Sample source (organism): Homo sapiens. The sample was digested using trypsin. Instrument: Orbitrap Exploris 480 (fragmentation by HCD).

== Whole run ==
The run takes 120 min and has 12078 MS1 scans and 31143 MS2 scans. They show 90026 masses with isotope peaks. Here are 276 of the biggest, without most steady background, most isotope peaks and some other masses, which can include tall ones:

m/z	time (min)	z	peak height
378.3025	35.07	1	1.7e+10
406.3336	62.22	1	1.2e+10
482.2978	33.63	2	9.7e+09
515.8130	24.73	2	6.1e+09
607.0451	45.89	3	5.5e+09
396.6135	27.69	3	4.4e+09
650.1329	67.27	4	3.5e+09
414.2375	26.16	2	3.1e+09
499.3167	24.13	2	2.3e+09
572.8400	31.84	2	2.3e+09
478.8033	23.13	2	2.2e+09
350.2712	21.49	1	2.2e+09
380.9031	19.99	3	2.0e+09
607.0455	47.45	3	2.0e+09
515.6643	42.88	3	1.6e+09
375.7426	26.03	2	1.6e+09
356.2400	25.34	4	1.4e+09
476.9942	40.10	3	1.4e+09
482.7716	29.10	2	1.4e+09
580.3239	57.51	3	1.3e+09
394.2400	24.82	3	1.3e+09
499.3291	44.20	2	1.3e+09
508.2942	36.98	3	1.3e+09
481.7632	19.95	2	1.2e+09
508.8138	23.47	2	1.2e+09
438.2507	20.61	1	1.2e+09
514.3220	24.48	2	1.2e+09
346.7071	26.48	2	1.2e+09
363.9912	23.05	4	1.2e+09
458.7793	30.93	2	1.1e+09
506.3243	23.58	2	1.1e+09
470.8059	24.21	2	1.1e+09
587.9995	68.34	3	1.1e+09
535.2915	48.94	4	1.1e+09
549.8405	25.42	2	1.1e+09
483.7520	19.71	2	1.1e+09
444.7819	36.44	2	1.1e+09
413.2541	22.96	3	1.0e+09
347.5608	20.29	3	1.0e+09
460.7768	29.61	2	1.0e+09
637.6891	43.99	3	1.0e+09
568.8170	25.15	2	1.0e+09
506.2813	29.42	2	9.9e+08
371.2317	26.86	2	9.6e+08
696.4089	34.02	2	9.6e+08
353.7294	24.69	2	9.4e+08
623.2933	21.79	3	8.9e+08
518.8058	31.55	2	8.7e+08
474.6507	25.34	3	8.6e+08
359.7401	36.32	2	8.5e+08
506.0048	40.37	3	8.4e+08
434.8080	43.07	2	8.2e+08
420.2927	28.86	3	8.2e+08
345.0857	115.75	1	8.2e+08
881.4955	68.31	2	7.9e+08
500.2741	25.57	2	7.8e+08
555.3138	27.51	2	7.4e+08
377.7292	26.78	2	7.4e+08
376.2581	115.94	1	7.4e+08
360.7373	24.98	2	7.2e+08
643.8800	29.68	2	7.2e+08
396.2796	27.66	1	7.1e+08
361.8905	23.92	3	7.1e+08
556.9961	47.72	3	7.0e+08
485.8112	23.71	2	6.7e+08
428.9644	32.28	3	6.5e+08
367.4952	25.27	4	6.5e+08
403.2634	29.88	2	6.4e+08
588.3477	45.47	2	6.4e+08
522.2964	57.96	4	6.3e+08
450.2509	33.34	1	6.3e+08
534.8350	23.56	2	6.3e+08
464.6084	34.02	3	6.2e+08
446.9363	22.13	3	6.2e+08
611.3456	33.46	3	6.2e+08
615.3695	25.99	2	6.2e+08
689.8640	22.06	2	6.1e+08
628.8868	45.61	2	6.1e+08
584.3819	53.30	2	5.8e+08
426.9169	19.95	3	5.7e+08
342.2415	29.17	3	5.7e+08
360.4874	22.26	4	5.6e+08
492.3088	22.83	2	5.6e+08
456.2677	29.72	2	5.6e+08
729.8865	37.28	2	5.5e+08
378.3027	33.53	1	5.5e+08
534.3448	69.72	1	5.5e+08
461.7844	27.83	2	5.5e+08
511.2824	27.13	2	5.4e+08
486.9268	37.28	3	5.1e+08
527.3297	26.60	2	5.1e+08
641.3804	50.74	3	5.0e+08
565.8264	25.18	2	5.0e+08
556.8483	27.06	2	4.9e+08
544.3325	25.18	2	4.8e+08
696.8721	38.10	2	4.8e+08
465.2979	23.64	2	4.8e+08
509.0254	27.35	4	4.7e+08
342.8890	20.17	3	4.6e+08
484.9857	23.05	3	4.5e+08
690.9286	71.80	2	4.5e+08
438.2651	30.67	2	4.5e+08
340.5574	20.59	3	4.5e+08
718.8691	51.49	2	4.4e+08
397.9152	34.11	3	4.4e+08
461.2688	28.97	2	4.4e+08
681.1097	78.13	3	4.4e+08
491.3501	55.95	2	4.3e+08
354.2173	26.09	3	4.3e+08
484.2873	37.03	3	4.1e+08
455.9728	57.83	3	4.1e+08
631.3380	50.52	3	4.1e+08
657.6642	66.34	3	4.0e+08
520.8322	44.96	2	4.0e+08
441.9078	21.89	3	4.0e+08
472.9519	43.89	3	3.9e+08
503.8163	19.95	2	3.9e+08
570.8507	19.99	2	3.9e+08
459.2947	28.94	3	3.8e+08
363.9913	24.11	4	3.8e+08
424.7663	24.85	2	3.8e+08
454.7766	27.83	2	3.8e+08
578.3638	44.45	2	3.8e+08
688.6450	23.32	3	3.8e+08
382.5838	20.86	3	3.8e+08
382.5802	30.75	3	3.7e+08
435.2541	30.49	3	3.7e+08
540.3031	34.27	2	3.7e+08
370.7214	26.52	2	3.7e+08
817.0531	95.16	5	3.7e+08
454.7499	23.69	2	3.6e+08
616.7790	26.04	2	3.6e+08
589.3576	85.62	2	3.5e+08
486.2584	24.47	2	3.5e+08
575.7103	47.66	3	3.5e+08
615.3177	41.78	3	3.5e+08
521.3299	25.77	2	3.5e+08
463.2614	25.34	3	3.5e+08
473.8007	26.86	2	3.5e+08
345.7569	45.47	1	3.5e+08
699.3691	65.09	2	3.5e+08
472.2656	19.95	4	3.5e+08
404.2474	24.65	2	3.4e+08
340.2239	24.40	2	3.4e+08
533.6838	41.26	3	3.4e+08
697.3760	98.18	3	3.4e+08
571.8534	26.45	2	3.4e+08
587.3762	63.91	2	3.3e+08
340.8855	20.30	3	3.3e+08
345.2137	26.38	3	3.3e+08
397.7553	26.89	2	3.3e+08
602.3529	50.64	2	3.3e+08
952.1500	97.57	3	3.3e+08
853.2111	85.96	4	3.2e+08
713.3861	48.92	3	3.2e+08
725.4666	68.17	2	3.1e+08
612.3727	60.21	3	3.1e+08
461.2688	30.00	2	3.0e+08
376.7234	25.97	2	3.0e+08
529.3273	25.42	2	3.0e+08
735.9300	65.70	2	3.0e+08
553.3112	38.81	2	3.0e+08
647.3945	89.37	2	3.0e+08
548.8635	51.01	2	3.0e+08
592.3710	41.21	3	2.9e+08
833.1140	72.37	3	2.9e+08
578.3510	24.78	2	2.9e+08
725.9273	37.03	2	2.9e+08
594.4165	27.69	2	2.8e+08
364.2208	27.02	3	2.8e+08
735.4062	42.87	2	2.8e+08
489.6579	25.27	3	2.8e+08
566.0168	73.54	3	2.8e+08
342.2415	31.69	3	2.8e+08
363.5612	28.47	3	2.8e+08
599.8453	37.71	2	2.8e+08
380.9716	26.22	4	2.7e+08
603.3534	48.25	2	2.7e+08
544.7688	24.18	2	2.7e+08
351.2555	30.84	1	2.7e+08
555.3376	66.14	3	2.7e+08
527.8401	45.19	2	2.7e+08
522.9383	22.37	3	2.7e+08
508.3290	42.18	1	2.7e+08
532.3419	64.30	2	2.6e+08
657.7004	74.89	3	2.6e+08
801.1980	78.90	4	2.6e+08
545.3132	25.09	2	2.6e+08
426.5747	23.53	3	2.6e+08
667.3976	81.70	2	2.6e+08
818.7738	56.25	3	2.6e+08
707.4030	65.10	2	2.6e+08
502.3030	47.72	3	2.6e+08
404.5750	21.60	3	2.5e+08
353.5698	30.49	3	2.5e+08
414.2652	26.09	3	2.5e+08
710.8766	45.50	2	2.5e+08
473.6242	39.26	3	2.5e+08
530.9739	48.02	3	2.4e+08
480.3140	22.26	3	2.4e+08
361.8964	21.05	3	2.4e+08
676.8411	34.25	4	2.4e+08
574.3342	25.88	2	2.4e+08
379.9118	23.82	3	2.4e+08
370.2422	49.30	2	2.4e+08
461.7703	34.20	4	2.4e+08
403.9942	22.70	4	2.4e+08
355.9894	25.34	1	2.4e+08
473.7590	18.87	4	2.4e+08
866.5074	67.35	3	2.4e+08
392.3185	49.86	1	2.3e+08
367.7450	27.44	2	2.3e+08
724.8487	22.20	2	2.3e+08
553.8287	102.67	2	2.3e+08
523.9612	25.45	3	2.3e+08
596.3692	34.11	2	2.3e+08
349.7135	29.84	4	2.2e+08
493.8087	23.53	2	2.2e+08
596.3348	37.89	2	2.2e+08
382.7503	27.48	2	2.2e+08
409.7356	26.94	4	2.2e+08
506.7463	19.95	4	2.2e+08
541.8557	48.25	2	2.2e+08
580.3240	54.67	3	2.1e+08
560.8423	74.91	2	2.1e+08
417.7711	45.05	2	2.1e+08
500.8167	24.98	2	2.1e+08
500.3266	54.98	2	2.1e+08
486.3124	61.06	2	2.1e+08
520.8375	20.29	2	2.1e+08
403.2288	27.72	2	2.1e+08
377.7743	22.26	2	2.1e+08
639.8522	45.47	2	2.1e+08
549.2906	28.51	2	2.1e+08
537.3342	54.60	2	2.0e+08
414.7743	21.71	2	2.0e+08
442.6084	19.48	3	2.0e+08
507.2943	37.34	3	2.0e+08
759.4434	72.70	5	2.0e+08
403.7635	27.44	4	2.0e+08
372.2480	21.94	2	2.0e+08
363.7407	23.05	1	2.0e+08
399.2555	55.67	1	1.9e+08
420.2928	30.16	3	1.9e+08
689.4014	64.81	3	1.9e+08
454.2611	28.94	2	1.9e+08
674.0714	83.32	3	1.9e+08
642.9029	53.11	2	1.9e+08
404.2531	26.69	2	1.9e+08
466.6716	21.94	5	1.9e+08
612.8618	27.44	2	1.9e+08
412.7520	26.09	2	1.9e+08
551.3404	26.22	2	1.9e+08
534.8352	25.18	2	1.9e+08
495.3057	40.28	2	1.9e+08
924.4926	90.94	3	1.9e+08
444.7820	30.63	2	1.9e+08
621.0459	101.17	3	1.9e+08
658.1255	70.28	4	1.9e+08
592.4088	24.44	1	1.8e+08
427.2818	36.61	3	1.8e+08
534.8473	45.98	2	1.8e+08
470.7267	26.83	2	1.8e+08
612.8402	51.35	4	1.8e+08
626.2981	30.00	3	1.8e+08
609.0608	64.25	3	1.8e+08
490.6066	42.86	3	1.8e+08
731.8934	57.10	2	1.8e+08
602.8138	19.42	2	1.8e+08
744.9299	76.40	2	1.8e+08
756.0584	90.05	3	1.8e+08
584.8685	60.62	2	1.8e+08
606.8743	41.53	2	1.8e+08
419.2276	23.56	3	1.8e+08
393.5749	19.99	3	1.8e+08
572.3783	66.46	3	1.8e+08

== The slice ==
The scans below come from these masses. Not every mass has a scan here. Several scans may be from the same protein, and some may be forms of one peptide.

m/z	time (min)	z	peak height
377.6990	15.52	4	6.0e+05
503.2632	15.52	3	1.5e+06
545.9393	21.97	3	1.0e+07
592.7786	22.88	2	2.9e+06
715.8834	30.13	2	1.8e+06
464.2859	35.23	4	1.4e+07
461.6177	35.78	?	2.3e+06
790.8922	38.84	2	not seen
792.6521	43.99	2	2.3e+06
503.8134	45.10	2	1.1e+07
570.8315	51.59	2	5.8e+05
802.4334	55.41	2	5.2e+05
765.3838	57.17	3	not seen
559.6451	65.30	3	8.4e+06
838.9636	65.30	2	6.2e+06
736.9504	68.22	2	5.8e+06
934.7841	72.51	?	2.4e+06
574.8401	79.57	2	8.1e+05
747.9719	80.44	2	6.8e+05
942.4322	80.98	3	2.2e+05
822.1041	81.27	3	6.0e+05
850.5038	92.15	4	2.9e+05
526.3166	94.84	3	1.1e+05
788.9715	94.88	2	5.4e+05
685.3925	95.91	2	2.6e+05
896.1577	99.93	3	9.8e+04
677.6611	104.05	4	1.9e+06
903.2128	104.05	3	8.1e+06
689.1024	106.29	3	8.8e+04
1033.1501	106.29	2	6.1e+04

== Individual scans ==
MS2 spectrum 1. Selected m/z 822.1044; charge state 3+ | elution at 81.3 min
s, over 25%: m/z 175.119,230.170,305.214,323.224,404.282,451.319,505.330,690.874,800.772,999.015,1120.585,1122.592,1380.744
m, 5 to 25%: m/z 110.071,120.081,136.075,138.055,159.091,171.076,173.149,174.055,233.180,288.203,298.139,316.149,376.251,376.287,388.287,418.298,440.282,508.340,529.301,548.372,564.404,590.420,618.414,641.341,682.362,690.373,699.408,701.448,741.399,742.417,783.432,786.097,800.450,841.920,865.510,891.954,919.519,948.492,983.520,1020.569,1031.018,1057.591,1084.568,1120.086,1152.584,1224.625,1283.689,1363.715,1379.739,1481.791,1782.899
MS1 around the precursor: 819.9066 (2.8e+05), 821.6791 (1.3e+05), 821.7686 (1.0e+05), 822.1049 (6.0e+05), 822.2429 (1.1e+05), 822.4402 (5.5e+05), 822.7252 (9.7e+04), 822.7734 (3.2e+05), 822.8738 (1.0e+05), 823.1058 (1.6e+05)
Peak identities: none
Rank 1: none found

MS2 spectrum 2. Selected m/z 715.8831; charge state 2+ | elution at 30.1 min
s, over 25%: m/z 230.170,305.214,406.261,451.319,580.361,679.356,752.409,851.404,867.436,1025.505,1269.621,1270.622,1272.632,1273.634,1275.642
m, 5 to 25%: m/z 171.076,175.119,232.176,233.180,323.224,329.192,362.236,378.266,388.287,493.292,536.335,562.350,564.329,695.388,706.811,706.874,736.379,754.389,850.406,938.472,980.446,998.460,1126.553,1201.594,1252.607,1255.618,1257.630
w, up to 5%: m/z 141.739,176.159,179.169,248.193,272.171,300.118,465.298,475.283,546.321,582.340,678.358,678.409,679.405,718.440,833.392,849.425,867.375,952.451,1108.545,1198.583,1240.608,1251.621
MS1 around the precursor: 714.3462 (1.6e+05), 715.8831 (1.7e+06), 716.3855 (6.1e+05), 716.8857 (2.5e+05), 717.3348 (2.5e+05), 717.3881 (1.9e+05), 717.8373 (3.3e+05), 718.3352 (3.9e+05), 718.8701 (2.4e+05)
Peak identities: tag ion 305.214; a1 378.266; b1 406.261; y1 451.319; a2 465.298; b2-H2O 475.283; b2 493.292; a3 536.335; b3-H2O 546.321; y2-H2O 562.350; b3 564.329; y2 580.361; y3-NH3 678.358; b4 679.356; y3 695.388; prec-H2O²⁺ 706.874; b5 736.379; y4 752.409; b6-H2O 833.392; y5-H2O 849.425; y5-NH3 850.406; b6 851.404; y5 867.436; y6 938.472; a7 952.451; b7 980.446; y7 1025.505
Rank 1: (tmtpro)-TSADGN(deam)EK(tmtpro)
Reliability: firm, 99%

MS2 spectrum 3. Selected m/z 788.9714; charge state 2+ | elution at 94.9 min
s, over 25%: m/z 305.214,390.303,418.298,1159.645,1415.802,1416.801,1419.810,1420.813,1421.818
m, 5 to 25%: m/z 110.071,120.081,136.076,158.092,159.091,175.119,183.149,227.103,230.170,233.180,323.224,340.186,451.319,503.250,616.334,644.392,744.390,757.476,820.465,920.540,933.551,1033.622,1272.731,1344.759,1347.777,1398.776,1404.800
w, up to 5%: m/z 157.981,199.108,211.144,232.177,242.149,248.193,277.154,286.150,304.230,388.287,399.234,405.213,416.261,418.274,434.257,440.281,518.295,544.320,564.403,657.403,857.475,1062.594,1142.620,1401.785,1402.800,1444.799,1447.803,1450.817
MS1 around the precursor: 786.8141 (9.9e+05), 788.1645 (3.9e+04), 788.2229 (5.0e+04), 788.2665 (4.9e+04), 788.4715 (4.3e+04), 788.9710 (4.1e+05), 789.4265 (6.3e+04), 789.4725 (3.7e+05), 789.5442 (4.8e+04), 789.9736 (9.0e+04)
Peak identities: immonium Y 136.076; y1-NH3 158.092; y1 175.119; internal PE-CO 199.108; internal PE 227.103; internal IQ 242.149; internal IY 277.154; y2-NH3 286.150; tag ion 305.214; internal PEI 340.186; a1 390.303; y3-NH3 399.234; internal YIQ 405.213; y3 416.261; b1 418.298; internal PEIY 503.250; internal IYIQ 518.295; y4 544.320; internal PEIYI 616.334; b3 644.392; y5 657.403; internal PEIYIQ 744.390; b4 757.476; y6 820.465; b5 920.540; y7 933.551; b6 1033.622; y8 1062.594; y9-NH3 1142.620; y9 1159.645
Rank 1: (tmtpro)-LPEIYIQLQR
Reliability: firm, 99%

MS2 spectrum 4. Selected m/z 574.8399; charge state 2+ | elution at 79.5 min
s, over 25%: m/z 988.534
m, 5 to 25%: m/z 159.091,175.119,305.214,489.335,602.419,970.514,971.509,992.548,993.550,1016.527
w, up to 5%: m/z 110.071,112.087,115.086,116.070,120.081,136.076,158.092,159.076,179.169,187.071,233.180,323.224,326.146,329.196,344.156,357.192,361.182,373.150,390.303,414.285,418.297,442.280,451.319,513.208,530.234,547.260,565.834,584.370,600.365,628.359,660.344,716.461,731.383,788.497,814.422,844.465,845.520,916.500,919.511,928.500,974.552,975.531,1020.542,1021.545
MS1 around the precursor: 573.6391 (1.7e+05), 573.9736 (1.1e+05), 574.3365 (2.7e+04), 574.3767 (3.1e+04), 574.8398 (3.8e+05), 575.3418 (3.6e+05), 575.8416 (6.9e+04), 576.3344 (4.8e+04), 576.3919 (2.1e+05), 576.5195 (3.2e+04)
Peak identities: immonium R-NH3 112.087; y1-NH3 158.092; immonium W 159.091; y1 175.119; tag ion 305.214; y3-NH3 344.156; y6-H2O²⁺ 357.192; y3 361.182; internal WEG 373.150; a1 390.303; b1 418.297; b2 489.335; y4-NH3 530.234; y4 547.260; prec-H2O²⁺ 565.834; b3 602.419; y5 660.344; y6 731.383; b4 788.497; b6 974.552
Rank 1: (tmtpro)-LALWEGR
Reliability: good, 90%

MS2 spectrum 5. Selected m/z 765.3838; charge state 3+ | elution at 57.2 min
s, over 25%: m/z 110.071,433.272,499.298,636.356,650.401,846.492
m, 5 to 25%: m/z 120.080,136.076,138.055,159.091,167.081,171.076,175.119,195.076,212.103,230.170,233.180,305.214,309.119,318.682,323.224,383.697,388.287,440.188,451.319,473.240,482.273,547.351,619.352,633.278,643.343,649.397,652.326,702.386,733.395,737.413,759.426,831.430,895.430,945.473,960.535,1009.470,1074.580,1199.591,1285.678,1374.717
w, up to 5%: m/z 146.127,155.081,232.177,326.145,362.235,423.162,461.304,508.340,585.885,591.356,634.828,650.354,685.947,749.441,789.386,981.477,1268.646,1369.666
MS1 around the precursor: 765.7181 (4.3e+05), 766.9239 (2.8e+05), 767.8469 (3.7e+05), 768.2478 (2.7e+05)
Peak identities: immonium H 110.071; immonium W 159.091; y1 175.119; internal NP 212.103; tag ion 305.214; y5²⁺ 318.682; internal NPN 326.145; b1 433.272; internal NPNN 440.188; y4-NH3 482.273; y4 499.298; a2 591.356; b2 619.352; y11-NH3²⁺ 634.828; y5 636.356; y11²⁺ 643.343; b3-CH4SO 702.386; y6 749.441; b4-CH4SO 831.430; y7 846.492; b4 895.430; b5-CH4SO 945.473; y8 960.535; a5 981.477; b5 1009.470; y9 1074.580; y11-NH3 1268.646; y11 1285.678
Rank 1: (tmtpro)-QWM(ox)ENPNNNPIHPNLR
Reliability: firm, 99%

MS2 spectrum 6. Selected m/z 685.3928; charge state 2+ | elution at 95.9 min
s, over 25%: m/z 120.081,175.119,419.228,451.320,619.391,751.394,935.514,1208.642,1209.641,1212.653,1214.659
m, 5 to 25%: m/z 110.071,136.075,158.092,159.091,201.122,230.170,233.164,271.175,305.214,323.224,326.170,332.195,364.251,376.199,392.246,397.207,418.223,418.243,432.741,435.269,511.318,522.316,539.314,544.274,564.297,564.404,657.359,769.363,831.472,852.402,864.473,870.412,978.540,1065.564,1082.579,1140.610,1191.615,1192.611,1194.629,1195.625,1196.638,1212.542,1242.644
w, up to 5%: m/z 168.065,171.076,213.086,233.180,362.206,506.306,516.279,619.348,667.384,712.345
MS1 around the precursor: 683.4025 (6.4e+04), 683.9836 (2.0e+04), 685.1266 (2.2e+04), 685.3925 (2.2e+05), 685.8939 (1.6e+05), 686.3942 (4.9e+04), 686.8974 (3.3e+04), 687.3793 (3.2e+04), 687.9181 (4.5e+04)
Peak identities: immonium F 120.081; y1-NH3 158.092; y1 175.119; internal PN(deam) 213.086; y2-NH3 271.175; tag ion 305.214; internal PN(deam)L 326.170; internal LAF 332.195; a1 364.251; b1 392.246; internal PN(deam)LA 397.207; y3-NH3 418.243; y3 435.269; y4 506.306; a2 511.318; b2 539.314; internal PN(deam)LAF 544.274; y5 619.391; internal PN(deam)LAFI 657.359; b4 751.394; y7 831.472; b5 864.473; b6 935.514; y8 978.540; b7-NH3 1065.564; b7 1082.579
Rank 1: (tmtpro)-SFPN(deam)LAFIR
Reliability: firm, 99%

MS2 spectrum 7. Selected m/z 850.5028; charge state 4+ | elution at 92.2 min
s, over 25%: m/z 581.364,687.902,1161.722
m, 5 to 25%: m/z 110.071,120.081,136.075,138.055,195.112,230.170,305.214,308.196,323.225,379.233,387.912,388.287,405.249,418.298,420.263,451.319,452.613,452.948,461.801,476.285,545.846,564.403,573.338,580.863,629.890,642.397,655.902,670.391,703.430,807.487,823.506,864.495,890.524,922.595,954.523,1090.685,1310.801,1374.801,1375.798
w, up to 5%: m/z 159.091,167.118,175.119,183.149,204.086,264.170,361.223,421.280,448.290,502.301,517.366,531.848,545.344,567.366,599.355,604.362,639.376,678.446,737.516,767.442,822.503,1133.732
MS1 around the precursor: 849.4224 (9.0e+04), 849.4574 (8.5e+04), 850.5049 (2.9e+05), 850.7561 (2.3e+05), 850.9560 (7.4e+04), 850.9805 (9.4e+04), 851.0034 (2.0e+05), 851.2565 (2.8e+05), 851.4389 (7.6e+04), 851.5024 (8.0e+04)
Peak identities: internal PP-CO 167.118; internal PP 195.112; tag ion 305.214; internal PPL 308.196; internal PPLA 379.233; internal PPPL 405.249; internal PPLI 421.280; y1 451.319; b4²⁺ 461.801; internal PPPLA 476.285; internal PPPPL 502.301; b6²⁺ 545.846; y2 564.403; internal PPPPLA 573.338; b7²⁺ 581.364; internal PPPPPL 599.355; b8²⁺ 629.890; y8²⁺ 639.376; y9-CH4SO²⁺ 655.902; y3 678.446; y9²⁺ 687.902; b1 737.516; y4 807.487; y5-CH4SO 890.524; b4 922.595; y5 954.523; b6 1090.685; a7 1133.732; b7 1161.722; y9-CH4SO 1310.801; y9 1374.801; y9 isotope 1375.798
Rank 1: (tmtpro)-K(tmtpro)GGAPAAPPPPPPPLAPPLIM(ox)ENLK(tmtpro)
Reliability: firm, 99%

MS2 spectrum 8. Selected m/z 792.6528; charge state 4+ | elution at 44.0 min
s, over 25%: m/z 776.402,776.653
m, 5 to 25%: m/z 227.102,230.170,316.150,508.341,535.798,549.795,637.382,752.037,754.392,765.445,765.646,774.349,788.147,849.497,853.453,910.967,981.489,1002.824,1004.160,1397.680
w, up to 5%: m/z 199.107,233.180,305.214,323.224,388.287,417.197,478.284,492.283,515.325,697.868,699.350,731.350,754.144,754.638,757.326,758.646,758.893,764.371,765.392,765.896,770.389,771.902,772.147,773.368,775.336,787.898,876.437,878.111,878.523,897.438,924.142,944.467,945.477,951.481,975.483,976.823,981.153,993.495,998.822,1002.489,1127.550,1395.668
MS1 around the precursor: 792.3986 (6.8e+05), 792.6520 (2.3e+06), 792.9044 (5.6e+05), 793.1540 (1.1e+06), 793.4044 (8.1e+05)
Peak identities: tag ion 305.214; y3 316.150; y4 417.197; b6²⁺ 492.283; b2-NH3 515.325; b7²⁺ 549.795; b10²⁺ 731.350; b17³⁺ 773.368; prec-CH4SO⁴⁺ 776.402; prec-CH4SO⁴⁺ isotope 776.653; prec-H2O⁴⁺ 787.898; prec-NH3⁴⁺ 788.147; y5 849.497; y12²⁺ 853.453; y13²⁺ 910.967
Rank 1: (tmtpro)-ARPPQEDM(ox)TDREQLTNDK(tmtpro)TPEA with an M+1 precursor
Reliability: good, 90%

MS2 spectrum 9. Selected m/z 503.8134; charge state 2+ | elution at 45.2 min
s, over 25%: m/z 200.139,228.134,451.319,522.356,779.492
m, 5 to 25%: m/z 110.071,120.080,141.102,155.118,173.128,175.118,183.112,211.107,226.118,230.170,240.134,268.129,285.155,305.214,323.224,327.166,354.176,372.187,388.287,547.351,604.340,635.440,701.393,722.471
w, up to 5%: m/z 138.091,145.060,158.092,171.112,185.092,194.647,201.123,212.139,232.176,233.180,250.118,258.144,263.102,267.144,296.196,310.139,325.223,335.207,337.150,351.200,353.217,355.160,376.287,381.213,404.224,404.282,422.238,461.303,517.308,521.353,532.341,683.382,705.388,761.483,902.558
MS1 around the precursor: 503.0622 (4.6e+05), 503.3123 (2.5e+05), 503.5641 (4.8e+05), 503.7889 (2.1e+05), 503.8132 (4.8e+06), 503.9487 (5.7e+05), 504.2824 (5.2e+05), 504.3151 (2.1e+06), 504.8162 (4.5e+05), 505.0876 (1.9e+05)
Peak identities: internal GS 145.060; internal LG 171.112; internal SI-CO 173.128; internal SI-H2O 183.112; a2 200.139; internal SI 201.123; b2-NH3 211.107; b2 228.134; internal LGS-H2O 240.134; internal LGS 258.144; b3-H2O 267.144; b3-NH3 268.129; b3 285.155; tag ion 305.214; b4-H2O 354.176; b4-NH3 355.160; b4 372.187; y1 451.319; y2 522.356; y3 635.440; y4 722.471; y5-H2O 761.483; y5 779.492
Rank 1: NLGSIAK(tmtpro)
Reliability: firm, 98%

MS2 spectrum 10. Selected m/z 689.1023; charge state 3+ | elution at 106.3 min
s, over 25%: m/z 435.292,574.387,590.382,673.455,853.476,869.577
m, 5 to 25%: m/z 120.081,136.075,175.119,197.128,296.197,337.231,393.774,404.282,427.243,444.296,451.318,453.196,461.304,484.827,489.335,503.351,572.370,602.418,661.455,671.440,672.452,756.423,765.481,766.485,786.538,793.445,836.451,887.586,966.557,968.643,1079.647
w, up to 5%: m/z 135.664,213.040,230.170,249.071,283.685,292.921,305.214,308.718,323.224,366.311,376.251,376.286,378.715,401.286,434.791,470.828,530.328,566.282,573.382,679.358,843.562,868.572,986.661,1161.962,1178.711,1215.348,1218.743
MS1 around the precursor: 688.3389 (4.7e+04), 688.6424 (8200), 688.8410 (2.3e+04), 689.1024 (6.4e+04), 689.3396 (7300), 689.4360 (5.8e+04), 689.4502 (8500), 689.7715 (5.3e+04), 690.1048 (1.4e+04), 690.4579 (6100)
Peak identities: y1 175.119; tag ion 305.214; y6²⁺ 378.715; y3 401.286; y7²⁺ 427.243; internal PPEE 453.196; b2 461.304; y4 530.328; internal PPEEL 566.282; b3 574.387; b4 673.455; y6 756.423; b5 786.538; y7-NH3 836.451; y7 853.476; b6-H2O 869.577; b6 887.586; y8 966.557; b7-H2O 968.643; b7 986.661; y9 1079.647; y10 1178.711
Rank 1: (tmtpro)-GVLVLTVLLPPEELLR
Reliability: firm, 98%

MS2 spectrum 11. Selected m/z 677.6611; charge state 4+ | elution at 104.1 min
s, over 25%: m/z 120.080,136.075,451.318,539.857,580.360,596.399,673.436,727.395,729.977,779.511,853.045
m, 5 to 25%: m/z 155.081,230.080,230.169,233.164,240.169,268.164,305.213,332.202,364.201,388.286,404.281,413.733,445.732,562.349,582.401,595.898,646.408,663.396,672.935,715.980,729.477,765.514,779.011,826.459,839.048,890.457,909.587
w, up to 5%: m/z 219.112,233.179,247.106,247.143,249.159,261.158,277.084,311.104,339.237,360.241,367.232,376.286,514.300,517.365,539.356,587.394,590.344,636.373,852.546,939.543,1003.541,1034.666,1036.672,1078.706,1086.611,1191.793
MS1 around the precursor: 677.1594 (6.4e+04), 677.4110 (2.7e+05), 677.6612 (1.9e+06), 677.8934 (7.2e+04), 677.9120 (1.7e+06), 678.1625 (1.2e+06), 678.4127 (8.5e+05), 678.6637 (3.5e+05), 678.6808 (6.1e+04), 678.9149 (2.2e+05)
Peak identities: immonium F 120.080; immonium Y 136.075; internal PG 155.081; internal FL-CO 233.164; internal VF 247.143; internal FL 261.158; internal LPG 268.164; internal M(ox)E 277.084; tag ion 305.213; internal YM(ox) 311.104; y3-CH4SO²⁺ 332.202; y3²⁺ 364.201; internal PGLV 367.232; a1 376.286; b1 404.281; y4-CH4SO²⁺ 413.733; y4²⁺ 445.732; y1 451.318; internal PGLVF 514.300; b2 517.365; b4²⁺ 539.857; y2-H2O 562.349; y2 580.360; b5-H2O²⁺ 587.394; b5²⁺ 596.399; b3 646.408; y3-CH4SO 663.396; b7²⁺ 673.436; y3 727.395; b8²⁺ 729.977; b9²⁺ 779.511; y4-CH4SO 826.459; b10²⁺ 853.045; y4 890.457; b11²⁺ 909.587; y5-CH4SO 939.543; y5 1003.541; b4 1078.706; y6-CH4SO 1086.611; b5 1191.793
Rank 1: (tmtpro)-VLEK(tmtpro)LPGLVFLYM(ox)EK(tmtpro)
Reliability: firm, 99%

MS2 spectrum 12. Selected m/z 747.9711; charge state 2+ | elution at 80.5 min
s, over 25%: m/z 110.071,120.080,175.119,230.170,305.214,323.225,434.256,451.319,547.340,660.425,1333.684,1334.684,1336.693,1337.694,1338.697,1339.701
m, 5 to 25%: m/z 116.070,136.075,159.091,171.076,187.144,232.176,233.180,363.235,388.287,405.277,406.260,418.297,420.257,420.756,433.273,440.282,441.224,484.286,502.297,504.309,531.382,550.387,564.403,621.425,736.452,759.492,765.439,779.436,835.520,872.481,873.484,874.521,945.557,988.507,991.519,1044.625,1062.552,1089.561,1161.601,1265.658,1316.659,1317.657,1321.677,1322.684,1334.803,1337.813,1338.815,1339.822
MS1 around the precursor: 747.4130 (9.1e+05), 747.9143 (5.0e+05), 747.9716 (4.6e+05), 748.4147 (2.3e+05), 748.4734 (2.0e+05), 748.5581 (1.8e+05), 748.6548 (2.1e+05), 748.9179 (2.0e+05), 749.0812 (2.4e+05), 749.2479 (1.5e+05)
Peak identities: tag ion 305.214; a1 406.260; b1 434.256; y1 451.319; b2 547.340; y2 550.387; y3 621.425; b3 660.425; y4 736.452; b4 759.492; y5 835.520; b5 874.521; b6 945.557; b7 1044.625
Rank 1: (tmtpro)-EIIVDAVK(tmtpro)
Reliability: firm, 99%

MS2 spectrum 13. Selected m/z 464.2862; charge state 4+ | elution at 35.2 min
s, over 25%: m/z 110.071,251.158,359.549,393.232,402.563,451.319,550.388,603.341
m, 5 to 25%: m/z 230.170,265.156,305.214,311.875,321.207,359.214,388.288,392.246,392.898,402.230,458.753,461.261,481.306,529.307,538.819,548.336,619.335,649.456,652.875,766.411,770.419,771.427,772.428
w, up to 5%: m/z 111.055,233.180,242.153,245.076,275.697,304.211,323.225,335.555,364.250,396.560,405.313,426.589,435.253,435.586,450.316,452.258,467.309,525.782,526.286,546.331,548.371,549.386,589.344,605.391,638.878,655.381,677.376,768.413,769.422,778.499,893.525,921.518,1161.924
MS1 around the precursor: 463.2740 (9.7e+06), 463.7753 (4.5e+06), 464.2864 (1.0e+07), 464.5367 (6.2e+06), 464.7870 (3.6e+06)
Peak identities: immonium H 110.071; internal DE 245.076; b2²⁺ 265.156; y2²⁺ 275.697; tag ion 305.214; b3³⁺ 321.207; b4³⁺ 359.549; a1 364.250; b1 392.246; b5³⁺ 402.563; b6³⁺ 435.586; y1 451.319; b3²⁺ 481.306; b2 529.307; b4²⁺ 538.819; internal K(tmtpro)D 548.336; y2 550.388; b5²⁺ 603.341; y3 649.456; b6²⁺ 652.875; internal K(tmtpro)DE 677.376; y4 778.499; y5 893.525
Rank 1: (tmtpro)-SHK(tmtpro)DEVVK(tmtpro)
Reliability: firm, 99%

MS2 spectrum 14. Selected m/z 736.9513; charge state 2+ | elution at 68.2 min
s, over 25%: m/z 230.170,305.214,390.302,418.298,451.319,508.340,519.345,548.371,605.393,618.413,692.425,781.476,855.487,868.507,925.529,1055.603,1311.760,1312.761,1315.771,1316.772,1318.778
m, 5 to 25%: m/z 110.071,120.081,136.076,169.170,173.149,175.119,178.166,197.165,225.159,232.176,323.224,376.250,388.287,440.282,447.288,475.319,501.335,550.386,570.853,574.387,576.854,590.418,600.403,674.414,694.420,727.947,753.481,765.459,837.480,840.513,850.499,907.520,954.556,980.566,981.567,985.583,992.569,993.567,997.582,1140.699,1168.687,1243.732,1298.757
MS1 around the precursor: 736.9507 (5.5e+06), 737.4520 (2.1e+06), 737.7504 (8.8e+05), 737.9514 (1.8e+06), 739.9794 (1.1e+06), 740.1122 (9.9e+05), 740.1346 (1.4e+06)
Peak identities: immonium Y 136.076; tag ion 305.214; a1 390.302; b1 418.298; y1 451.319; b2-H2O 501.335; b2 519.345; y2 548.371; a3 590.418; b3-H2O 600.403; y3 605.393; b3 618.413; y4-H2O 674.414; y4 692.425; prec-H2O²⁺ 727.947; a4 753.481; b4 781.476; y5-H2O 837.480; a5 840.513; b5-H2O 850.499; y5 855.487; b5 868.507; b6-H2O 907.520; b6 925.529; y6 954.556; y7 1055.603
Rank 1: (tmtpro)-LTVYSGPK(tmtpro)
Reliability: firm, 99%

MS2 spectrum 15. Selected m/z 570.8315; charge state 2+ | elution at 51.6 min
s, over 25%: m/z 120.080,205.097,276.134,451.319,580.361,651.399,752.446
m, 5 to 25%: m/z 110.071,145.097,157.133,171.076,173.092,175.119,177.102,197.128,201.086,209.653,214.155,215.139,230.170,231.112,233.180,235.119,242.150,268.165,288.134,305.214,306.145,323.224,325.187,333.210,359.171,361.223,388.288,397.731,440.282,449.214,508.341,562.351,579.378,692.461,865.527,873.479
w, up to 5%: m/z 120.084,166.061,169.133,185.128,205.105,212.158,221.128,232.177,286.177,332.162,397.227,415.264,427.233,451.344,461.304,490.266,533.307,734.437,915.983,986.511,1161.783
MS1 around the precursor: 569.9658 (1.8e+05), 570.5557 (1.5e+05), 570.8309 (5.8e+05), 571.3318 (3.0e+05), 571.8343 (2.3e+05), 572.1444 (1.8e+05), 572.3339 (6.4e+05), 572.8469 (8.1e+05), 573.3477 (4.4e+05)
Peak identities: immonium F 120.080; internal TA-CO 145.097; internal AL-CO 157.133; internal TA 173.092; a2 177.102; internal AL 185.128; internal LT-H2O 197.128; internal AE 201.086; b2 205.097; internal LT 215.139; internal GAL 242.150; internal ALT-H2O 268.165; b3 276.134; internal ALT 286.177; tag ion 305.214; y1 451.319; b5 490.266; y2-H2O 562.351; y2 580.361; y3 651.399; y4-H2O 734.437; y4 752.446; y5 865.527
Rank 1: FGALTAEK(tmtpro)
Reliability: firm, 99%

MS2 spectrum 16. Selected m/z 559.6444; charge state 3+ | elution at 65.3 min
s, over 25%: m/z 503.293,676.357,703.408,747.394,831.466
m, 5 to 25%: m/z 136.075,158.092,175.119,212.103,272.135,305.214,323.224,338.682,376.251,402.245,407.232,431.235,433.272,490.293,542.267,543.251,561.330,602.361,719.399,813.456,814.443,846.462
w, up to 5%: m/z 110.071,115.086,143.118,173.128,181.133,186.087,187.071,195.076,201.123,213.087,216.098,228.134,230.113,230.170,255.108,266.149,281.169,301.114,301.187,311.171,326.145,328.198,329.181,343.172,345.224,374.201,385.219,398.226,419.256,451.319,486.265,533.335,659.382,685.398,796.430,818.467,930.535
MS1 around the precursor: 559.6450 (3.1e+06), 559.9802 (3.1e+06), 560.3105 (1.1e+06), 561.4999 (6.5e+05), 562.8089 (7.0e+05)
Peak identities: y1-NH3 158.092; internal TV-CO 173.128; y1 175.119; internal GGA 186.087; internal AD 187.071; internal TV 201.123; internal QT-H2O 212.103; internal TGG 216.098; internal VQ 228.134; internal QT 230.113; internal GGAD 301.114; tag ion 305.214; internal VQT-H2O 311.171; y3-NH3 328.198; internal VQT 329.181; y3 345.224; b1 376.251; y4-NH3 385.219; y4 402.245; y8-H2O²⁺ 407.232; b2 433.272; y5-NH3 486.265; b3 490.293; y5 503.293; a4 533.335; b4 561.330; y6 602.361; b5 676.357; y7-H2O 685.398; y7 703.408; a6 719.399; b6 747.394; y8-H2O 813.456; y8-NH3 814.443; a7 818.467; y8 831.466; b7 846.462; y9 930.535
Rank 1: (tmtpro)-AGGADAVQTVTGGLR
Reliability: firm, 99%

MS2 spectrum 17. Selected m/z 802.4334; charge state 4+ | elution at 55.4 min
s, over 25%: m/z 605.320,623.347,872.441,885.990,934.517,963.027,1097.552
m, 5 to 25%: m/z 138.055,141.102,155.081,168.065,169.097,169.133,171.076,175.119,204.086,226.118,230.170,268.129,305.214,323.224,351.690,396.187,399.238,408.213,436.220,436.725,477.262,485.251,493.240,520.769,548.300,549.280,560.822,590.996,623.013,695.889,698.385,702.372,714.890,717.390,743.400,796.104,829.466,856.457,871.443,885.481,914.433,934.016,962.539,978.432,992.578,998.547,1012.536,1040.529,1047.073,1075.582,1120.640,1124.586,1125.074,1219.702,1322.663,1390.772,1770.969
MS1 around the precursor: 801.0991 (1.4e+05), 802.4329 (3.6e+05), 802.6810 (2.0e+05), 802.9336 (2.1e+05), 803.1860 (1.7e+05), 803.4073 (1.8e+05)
Peak identities: y1 175.119; tag ion 305.214; b2 477.262; b3 548.300; b4 605.320; y20³⁺ 698.385; y21³⁺ 717.390; y19²⁺ 998.547; y20²⁺ 1047.073; y21²⁺ 1075.582
Rank 1: (tmtpro)-GDAGAPGPQGPSGAPGPQGPTGVTGPK(tmtpro)GAR with an M+2 precursor
Reliability: tentative, 55%

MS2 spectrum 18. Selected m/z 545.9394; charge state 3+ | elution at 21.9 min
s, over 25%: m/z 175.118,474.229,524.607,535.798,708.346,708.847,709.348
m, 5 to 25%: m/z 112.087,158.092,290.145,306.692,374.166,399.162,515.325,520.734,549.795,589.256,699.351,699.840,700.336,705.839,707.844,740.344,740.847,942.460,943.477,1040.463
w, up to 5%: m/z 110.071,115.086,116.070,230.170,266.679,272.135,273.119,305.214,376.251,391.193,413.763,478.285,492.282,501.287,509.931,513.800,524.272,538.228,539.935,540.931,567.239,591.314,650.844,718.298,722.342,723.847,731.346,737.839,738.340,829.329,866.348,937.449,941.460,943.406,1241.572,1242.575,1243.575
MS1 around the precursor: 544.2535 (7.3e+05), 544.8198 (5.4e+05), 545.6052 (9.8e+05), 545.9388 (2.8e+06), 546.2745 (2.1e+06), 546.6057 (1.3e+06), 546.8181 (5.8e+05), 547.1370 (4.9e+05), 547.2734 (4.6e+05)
Peak identities: immonium R-NH3 112.087; y1-NH3 158.092; y1 175.118; b2²⁺ 266.679; y2-H2O 272.135; y2-NH3 273.119; y2 290.145; tag ion 305.214; b3-NH3²⁺ 306.692; y3-NH3 374.166; b1 376.251; y3 391.193; y4-CH4SO 474.229; b6²⁺ 492.282; b2-NH3 515.325; prec-CH4SO³⁺ 524.607; y4 538.228; prec-H2O³⁺ 539.935; b7²⁺ 549.795; internal PPQED 567.239; y5-CH4SO 589.256; y6-CH4SO 718.298; b10-H2O²⁺ 722.342; b10²⁺ 731.346; y8-CH4SO 943.406; y9-CH4SO 1040.463
Rank 1: (tmtpro)-ARPPQEDM(ox)TDR
Reliability: firm, 99%

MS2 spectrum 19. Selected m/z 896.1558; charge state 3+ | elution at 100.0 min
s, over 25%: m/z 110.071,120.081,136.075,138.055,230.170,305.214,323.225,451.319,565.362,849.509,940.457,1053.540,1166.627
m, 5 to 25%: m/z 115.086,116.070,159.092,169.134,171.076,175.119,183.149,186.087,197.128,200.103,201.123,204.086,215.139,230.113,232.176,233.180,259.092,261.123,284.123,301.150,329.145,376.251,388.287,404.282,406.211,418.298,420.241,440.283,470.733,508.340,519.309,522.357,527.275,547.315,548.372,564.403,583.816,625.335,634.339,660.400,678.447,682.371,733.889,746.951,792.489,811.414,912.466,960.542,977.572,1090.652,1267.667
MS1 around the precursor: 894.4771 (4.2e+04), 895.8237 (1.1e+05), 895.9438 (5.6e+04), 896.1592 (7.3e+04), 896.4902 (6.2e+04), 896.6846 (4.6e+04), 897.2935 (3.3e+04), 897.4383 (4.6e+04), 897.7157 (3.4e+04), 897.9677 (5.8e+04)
Peak identities: immonium Y 136.075; internal QG 186.087; internal LT-H2O 197.128; internal QA 200.103; internal LT 215.139; internal TQ 230.113; internal EE 259.092; internal TQA 301.150; tag ion 305.214; internal QAE 329.145; b1 420.241; y1 451.319; b2 519.309; y2 565.362; y3 678.447; b3 682.371; y4 792.489; b4 811.414; y5 849.509; a5 912.466; b5 940.457; y6-NH3 960.542; y6 977.572; b6 1053.540; y7 1090.652; b7 1166.627; b8 1267.667
Rank 1: (tmtpro)-DVYEELLTQAEIQGNINK(tmtpro) with an M+1 precursor
Reliability: firm, 99%

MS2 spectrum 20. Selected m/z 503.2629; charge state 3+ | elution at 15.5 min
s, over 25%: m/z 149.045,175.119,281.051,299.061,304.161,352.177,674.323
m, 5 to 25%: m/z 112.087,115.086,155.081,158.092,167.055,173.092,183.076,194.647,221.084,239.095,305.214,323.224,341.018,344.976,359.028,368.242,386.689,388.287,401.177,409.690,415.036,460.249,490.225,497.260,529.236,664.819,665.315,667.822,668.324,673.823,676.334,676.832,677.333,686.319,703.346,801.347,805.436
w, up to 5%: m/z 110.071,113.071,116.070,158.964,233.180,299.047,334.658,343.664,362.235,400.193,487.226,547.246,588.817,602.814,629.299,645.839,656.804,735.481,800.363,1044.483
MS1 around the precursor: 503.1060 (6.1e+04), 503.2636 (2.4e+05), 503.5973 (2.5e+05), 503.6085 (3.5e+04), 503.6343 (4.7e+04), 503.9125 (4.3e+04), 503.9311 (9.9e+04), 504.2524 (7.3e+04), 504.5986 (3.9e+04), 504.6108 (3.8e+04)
Peak identities: immonium R-NH3 112.087; y1-NH3 158.092; a2 173.092; y1 175.119; b2-H2O 183.076; y2 304.161; tag ion 305.214; y6-NH3²⁺ 343.664; y6²⁺ 352.177; internal GRGE 400.193; y7-NH3²⁺ 401.177; y7²⁺ 409.690; y10³⁺ 460.249; y4 490.225; prec-H2O³⁺ 497.260; b9²⁺ 602.814; y5-NH3 629.299; y9-NH3²⁺ 645.839; y6-NH3 686.319; y6 703.346; y7-H2O 800.363; y7-NH3 801.347; b5 805.436
Rank 1: EAGK(tmtpro)DGRGEER
Reliability: firm, 99%

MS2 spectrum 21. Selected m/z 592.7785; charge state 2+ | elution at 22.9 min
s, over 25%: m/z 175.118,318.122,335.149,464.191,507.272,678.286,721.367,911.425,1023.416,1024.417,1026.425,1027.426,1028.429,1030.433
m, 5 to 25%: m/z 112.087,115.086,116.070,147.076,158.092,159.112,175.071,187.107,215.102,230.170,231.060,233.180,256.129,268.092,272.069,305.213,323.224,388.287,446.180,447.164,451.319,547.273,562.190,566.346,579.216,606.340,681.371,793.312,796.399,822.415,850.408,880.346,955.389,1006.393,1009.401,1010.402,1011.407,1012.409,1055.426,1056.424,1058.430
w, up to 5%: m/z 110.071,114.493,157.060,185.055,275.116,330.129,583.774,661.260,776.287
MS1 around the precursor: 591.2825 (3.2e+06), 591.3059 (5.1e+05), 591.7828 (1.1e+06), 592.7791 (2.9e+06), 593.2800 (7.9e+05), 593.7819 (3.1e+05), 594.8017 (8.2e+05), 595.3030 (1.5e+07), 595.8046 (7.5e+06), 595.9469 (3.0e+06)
Peak identities: immonium R-NH3 112.087; y1-NH3 158.092; y1 175.118; internal DV-CO 187.107; internal DV 215.102; tag ion 305.213; y2-NH3 318.122; internal DVD 330.129; y2 335.149; y3-H2O 446.180; y3-NH3 447.164; y3 464.191; b2 507.272; y4-NH3 562.190; y4 579.216; prec-H2O²⁺ 583.774; b3 606.340; y5-NH3 661.260; y5 678.286; b4 721.367; y6-NH3 776.287; y6 793.312; a5 822.415; b5 850.408
Rank 1: (tmtpro)-SDVDEC(cam)R
Reliability: firm, 99%

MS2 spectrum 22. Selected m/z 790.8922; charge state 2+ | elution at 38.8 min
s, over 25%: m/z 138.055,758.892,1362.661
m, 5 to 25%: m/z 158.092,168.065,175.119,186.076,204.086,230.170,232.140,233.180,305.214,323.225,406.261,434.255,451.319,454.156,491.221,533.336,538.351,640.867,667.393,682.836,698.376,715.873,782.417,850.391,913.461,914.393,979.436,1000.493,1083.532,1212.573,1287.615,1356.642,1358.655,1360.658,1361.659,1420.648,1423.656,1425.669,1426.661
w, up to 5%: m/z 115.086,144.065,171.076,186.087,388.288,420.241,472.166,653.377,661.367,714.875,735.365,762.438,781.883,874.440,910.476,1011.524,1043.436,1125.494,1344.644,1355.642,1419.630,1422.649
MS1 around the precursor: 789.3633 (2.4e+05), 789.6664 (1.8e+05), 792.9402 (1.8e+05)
Peak identities: tag ion 305.214; a1 406.261; b1 434.255; y1 451.319; y2 538.351; y3 667.393; b4-CH4SO 735.365; prec-CH4SO²⁺ 758.892; prec-H2O²⁺ 781.883; y4 782.417; b5-CH4SO 850.391; y5 913.461; b5 914.393; b6-CH4SO 979.436; y6 1000.493; b6 1043.436; y7-CH4SO 1083.532
Rank 1: (tmtpro)-EM(ox)SMDESK(tmtpro)
Reliability: good, 90%

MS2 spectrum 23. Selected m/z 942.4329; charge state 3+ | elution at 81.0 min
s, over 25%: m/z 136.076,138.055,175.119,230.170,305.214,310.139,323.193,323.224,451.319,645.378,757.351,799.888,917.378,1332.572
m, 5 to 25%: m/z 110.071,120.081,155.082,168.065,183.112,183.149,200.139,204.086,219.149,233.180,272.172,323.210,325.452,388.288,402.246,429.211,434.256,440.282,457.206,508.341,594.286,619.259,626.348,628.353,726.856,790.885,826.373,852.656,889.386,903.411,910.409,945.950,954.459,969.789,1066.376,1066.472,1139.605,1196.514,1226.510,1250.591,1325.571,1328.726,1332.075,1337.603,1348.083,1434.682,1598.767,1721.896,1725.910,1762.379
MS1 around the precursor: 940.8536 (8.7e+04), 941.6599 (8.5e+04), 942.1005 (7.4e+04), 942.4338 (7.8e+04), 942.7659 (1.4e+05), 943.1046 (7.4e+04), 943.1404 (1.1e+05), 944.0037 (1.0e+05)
Peak identities: immonium F 120.081; immonium Y 136.076; y1 175.119; tag ion 305.214; internal PPD 310.139; y5²⁺ 323.193; y3 402.246; b1 434.256; internal PPDF 457.206; b2 594.286; y5-NH3 628.353; y5 645.378; b3 757.351; y13-H2O²⁺ 790.885; y13²⁺ 799.888; a4 889.386; y7-NH3 903.411; b4 917.378; y16-NH3²⁺ 945.950; y16²⁺ 954.459; y8-NH3 1066.472; b7 1226.510; y10-NH3 1250.591; y12-NH3 1434.682; y13 1598.767
Rank 1: (tmtpro)-EC(cam)YC(cam)PPDFPSALYC(cam)DSRNLR with an M+1 precursor
Reliability: good, 90%

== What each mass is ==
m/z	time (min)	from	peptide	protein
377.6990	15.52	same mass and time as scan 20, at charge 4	EAGK(tmtpro)DGRGEER	LMOD1
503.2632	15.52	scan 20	EAGK(tmtpro)DGRGEER	LMOD1
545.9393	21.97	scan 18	(tmtpro)-ARPPQEDM(ox)TDR	ITGA8
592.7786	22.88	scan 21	(tmtpro)-SDVDEC(cam)R	NOTCH3
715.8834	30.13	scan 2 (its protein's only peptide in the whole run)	(tmtpro)-TSADGN(deam)EK(tmtpro)	YWHAG (rests on one peptide)
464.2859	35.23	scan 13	(tmtpro)-SHK(tmtpro)DEVVK(tmtpro)	IQGAP1
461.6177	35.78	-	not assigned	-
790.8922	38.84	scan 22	(tmtpro)-EM(ox)SMDESK(tmtpro)	LMOD1
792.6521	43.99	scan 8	(tmtpro)-ARPPQEDM(ox)TDREQLTNDK(tmtpro)TPEA with an M+1 precursor	ITGA8
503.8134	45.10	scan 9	NLGSIAK(tmtpro)	IQGAP1
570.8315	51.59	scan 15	FGALTAEK(tmtpro)	LYPLA2
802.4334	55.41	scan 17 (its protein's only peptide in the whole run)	(tmtpro)-GDAGAPGPQGPSGAPGPQGPTGVTGPK(tmtpro)GAR with an M+2 precursor (uncertain)	COL2A1, if the peptide is right (rests on one peptide)
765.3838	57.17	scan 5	(tmtpro)-QWM(ox)ENPNNNPIHPNLR	ANPEP
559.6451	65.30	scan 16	(tmtpro)-AGGADAVQTVTGGLR	EHD4
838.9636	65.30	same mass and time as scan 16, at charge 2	(tmtpro)-AGGADAVQTVTGGLR	EHD4
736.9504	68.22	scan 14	(tmtpro)-LTVYSGPK(tmtpro)	ITGA8
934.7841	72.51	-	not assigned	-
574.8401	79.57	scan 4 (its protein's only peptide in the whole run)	(tmtpro)-LALWEGR	FARP1 (rests on one peptide)
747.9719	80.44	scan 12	(tmtpro)-EIIVDAVK(tmtpro)	RRM2B
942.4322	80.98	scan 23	(tmtpro)-EC(cam)YC(cam)PPDFPSALYC(cam)DSRNLR with an M+1 precursor	PRELP
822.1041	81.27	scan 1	not assigned	-
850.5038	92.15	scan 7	(tmtpro)-K(tmtpro)GGAPAAPPPPPPPLAPPLIM(ox)ENLK(tmtpro)	LMOD1
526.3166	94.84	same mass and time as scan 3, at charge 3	(tmtpro)-LPEIYIQLQR	EHD4
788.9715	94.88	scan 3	(tmtpro)-LPEIYIQLQR	EHD4
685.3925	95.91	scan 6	(tmtpro)-SFPN(deam)LAFIR	PRELP
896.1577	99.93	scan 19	(tmtpro)-DVYEELLTQAEIQGNINK(tmtpro) with an M+1 precursor	IQGAP1
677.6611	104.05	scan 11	(tmtpro)-VLEK(tmtpro)LPGLVFLYM(ox)EK(tmtpro)	PRELP
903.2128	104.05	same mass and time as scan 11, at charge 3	(tmtpro)-VLEK(tmtpro)LPGLVFLYM(ox)EK(tmtpro)	PRELP
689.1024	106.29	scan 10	(tmtpro)-GVLVLTVLLPPEELLR	NOTCH3
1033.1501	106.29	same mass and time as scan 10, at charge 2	(tmtpro)-GVLVLTVLLPPEELLR	NOTCH3

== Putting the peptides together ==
- Scans 3 and 16: 2 peptides of EH domain-containing protein 4 (EHD4, Q9H223). These scans cover residues 15-29 and 338-347 of its 541 residues.
- Scans 6, 11 and 23: 3 peptides of Prolargin (PRELP, P51888). These scans cover residues 76-95, 145-159 and 264-272 of its 382 residues.
- Scans 7, 20 and 22: 3 peptides of Leiomodin-1 (LMOD1, P29536). These scans cover residues 83-90, 171-181 and 527-551 of its 600 residues.
- Scans 8, 14 and 18: 3 peptides of Integrin alpha-8 (ITGA8, P53708). These scans cover residues 46-53 and 1042-1063 of its 1063 residues.
- Scans 9, 13 and 19: 3 peptides of Ras GTPase-activating-like protein IQGAP1 (IQGAP1, P46940). These scans cover residues 285-302, 804-811 and 1224-1230 of its 1657 residues.
- Scans 10 and 21: 2 peptides of Neurogenic locus notch homolog protein 3 (NOTCH3, Q9UM47). These scans cover residues 157-163 and 1511-1526 of its 2321 residues.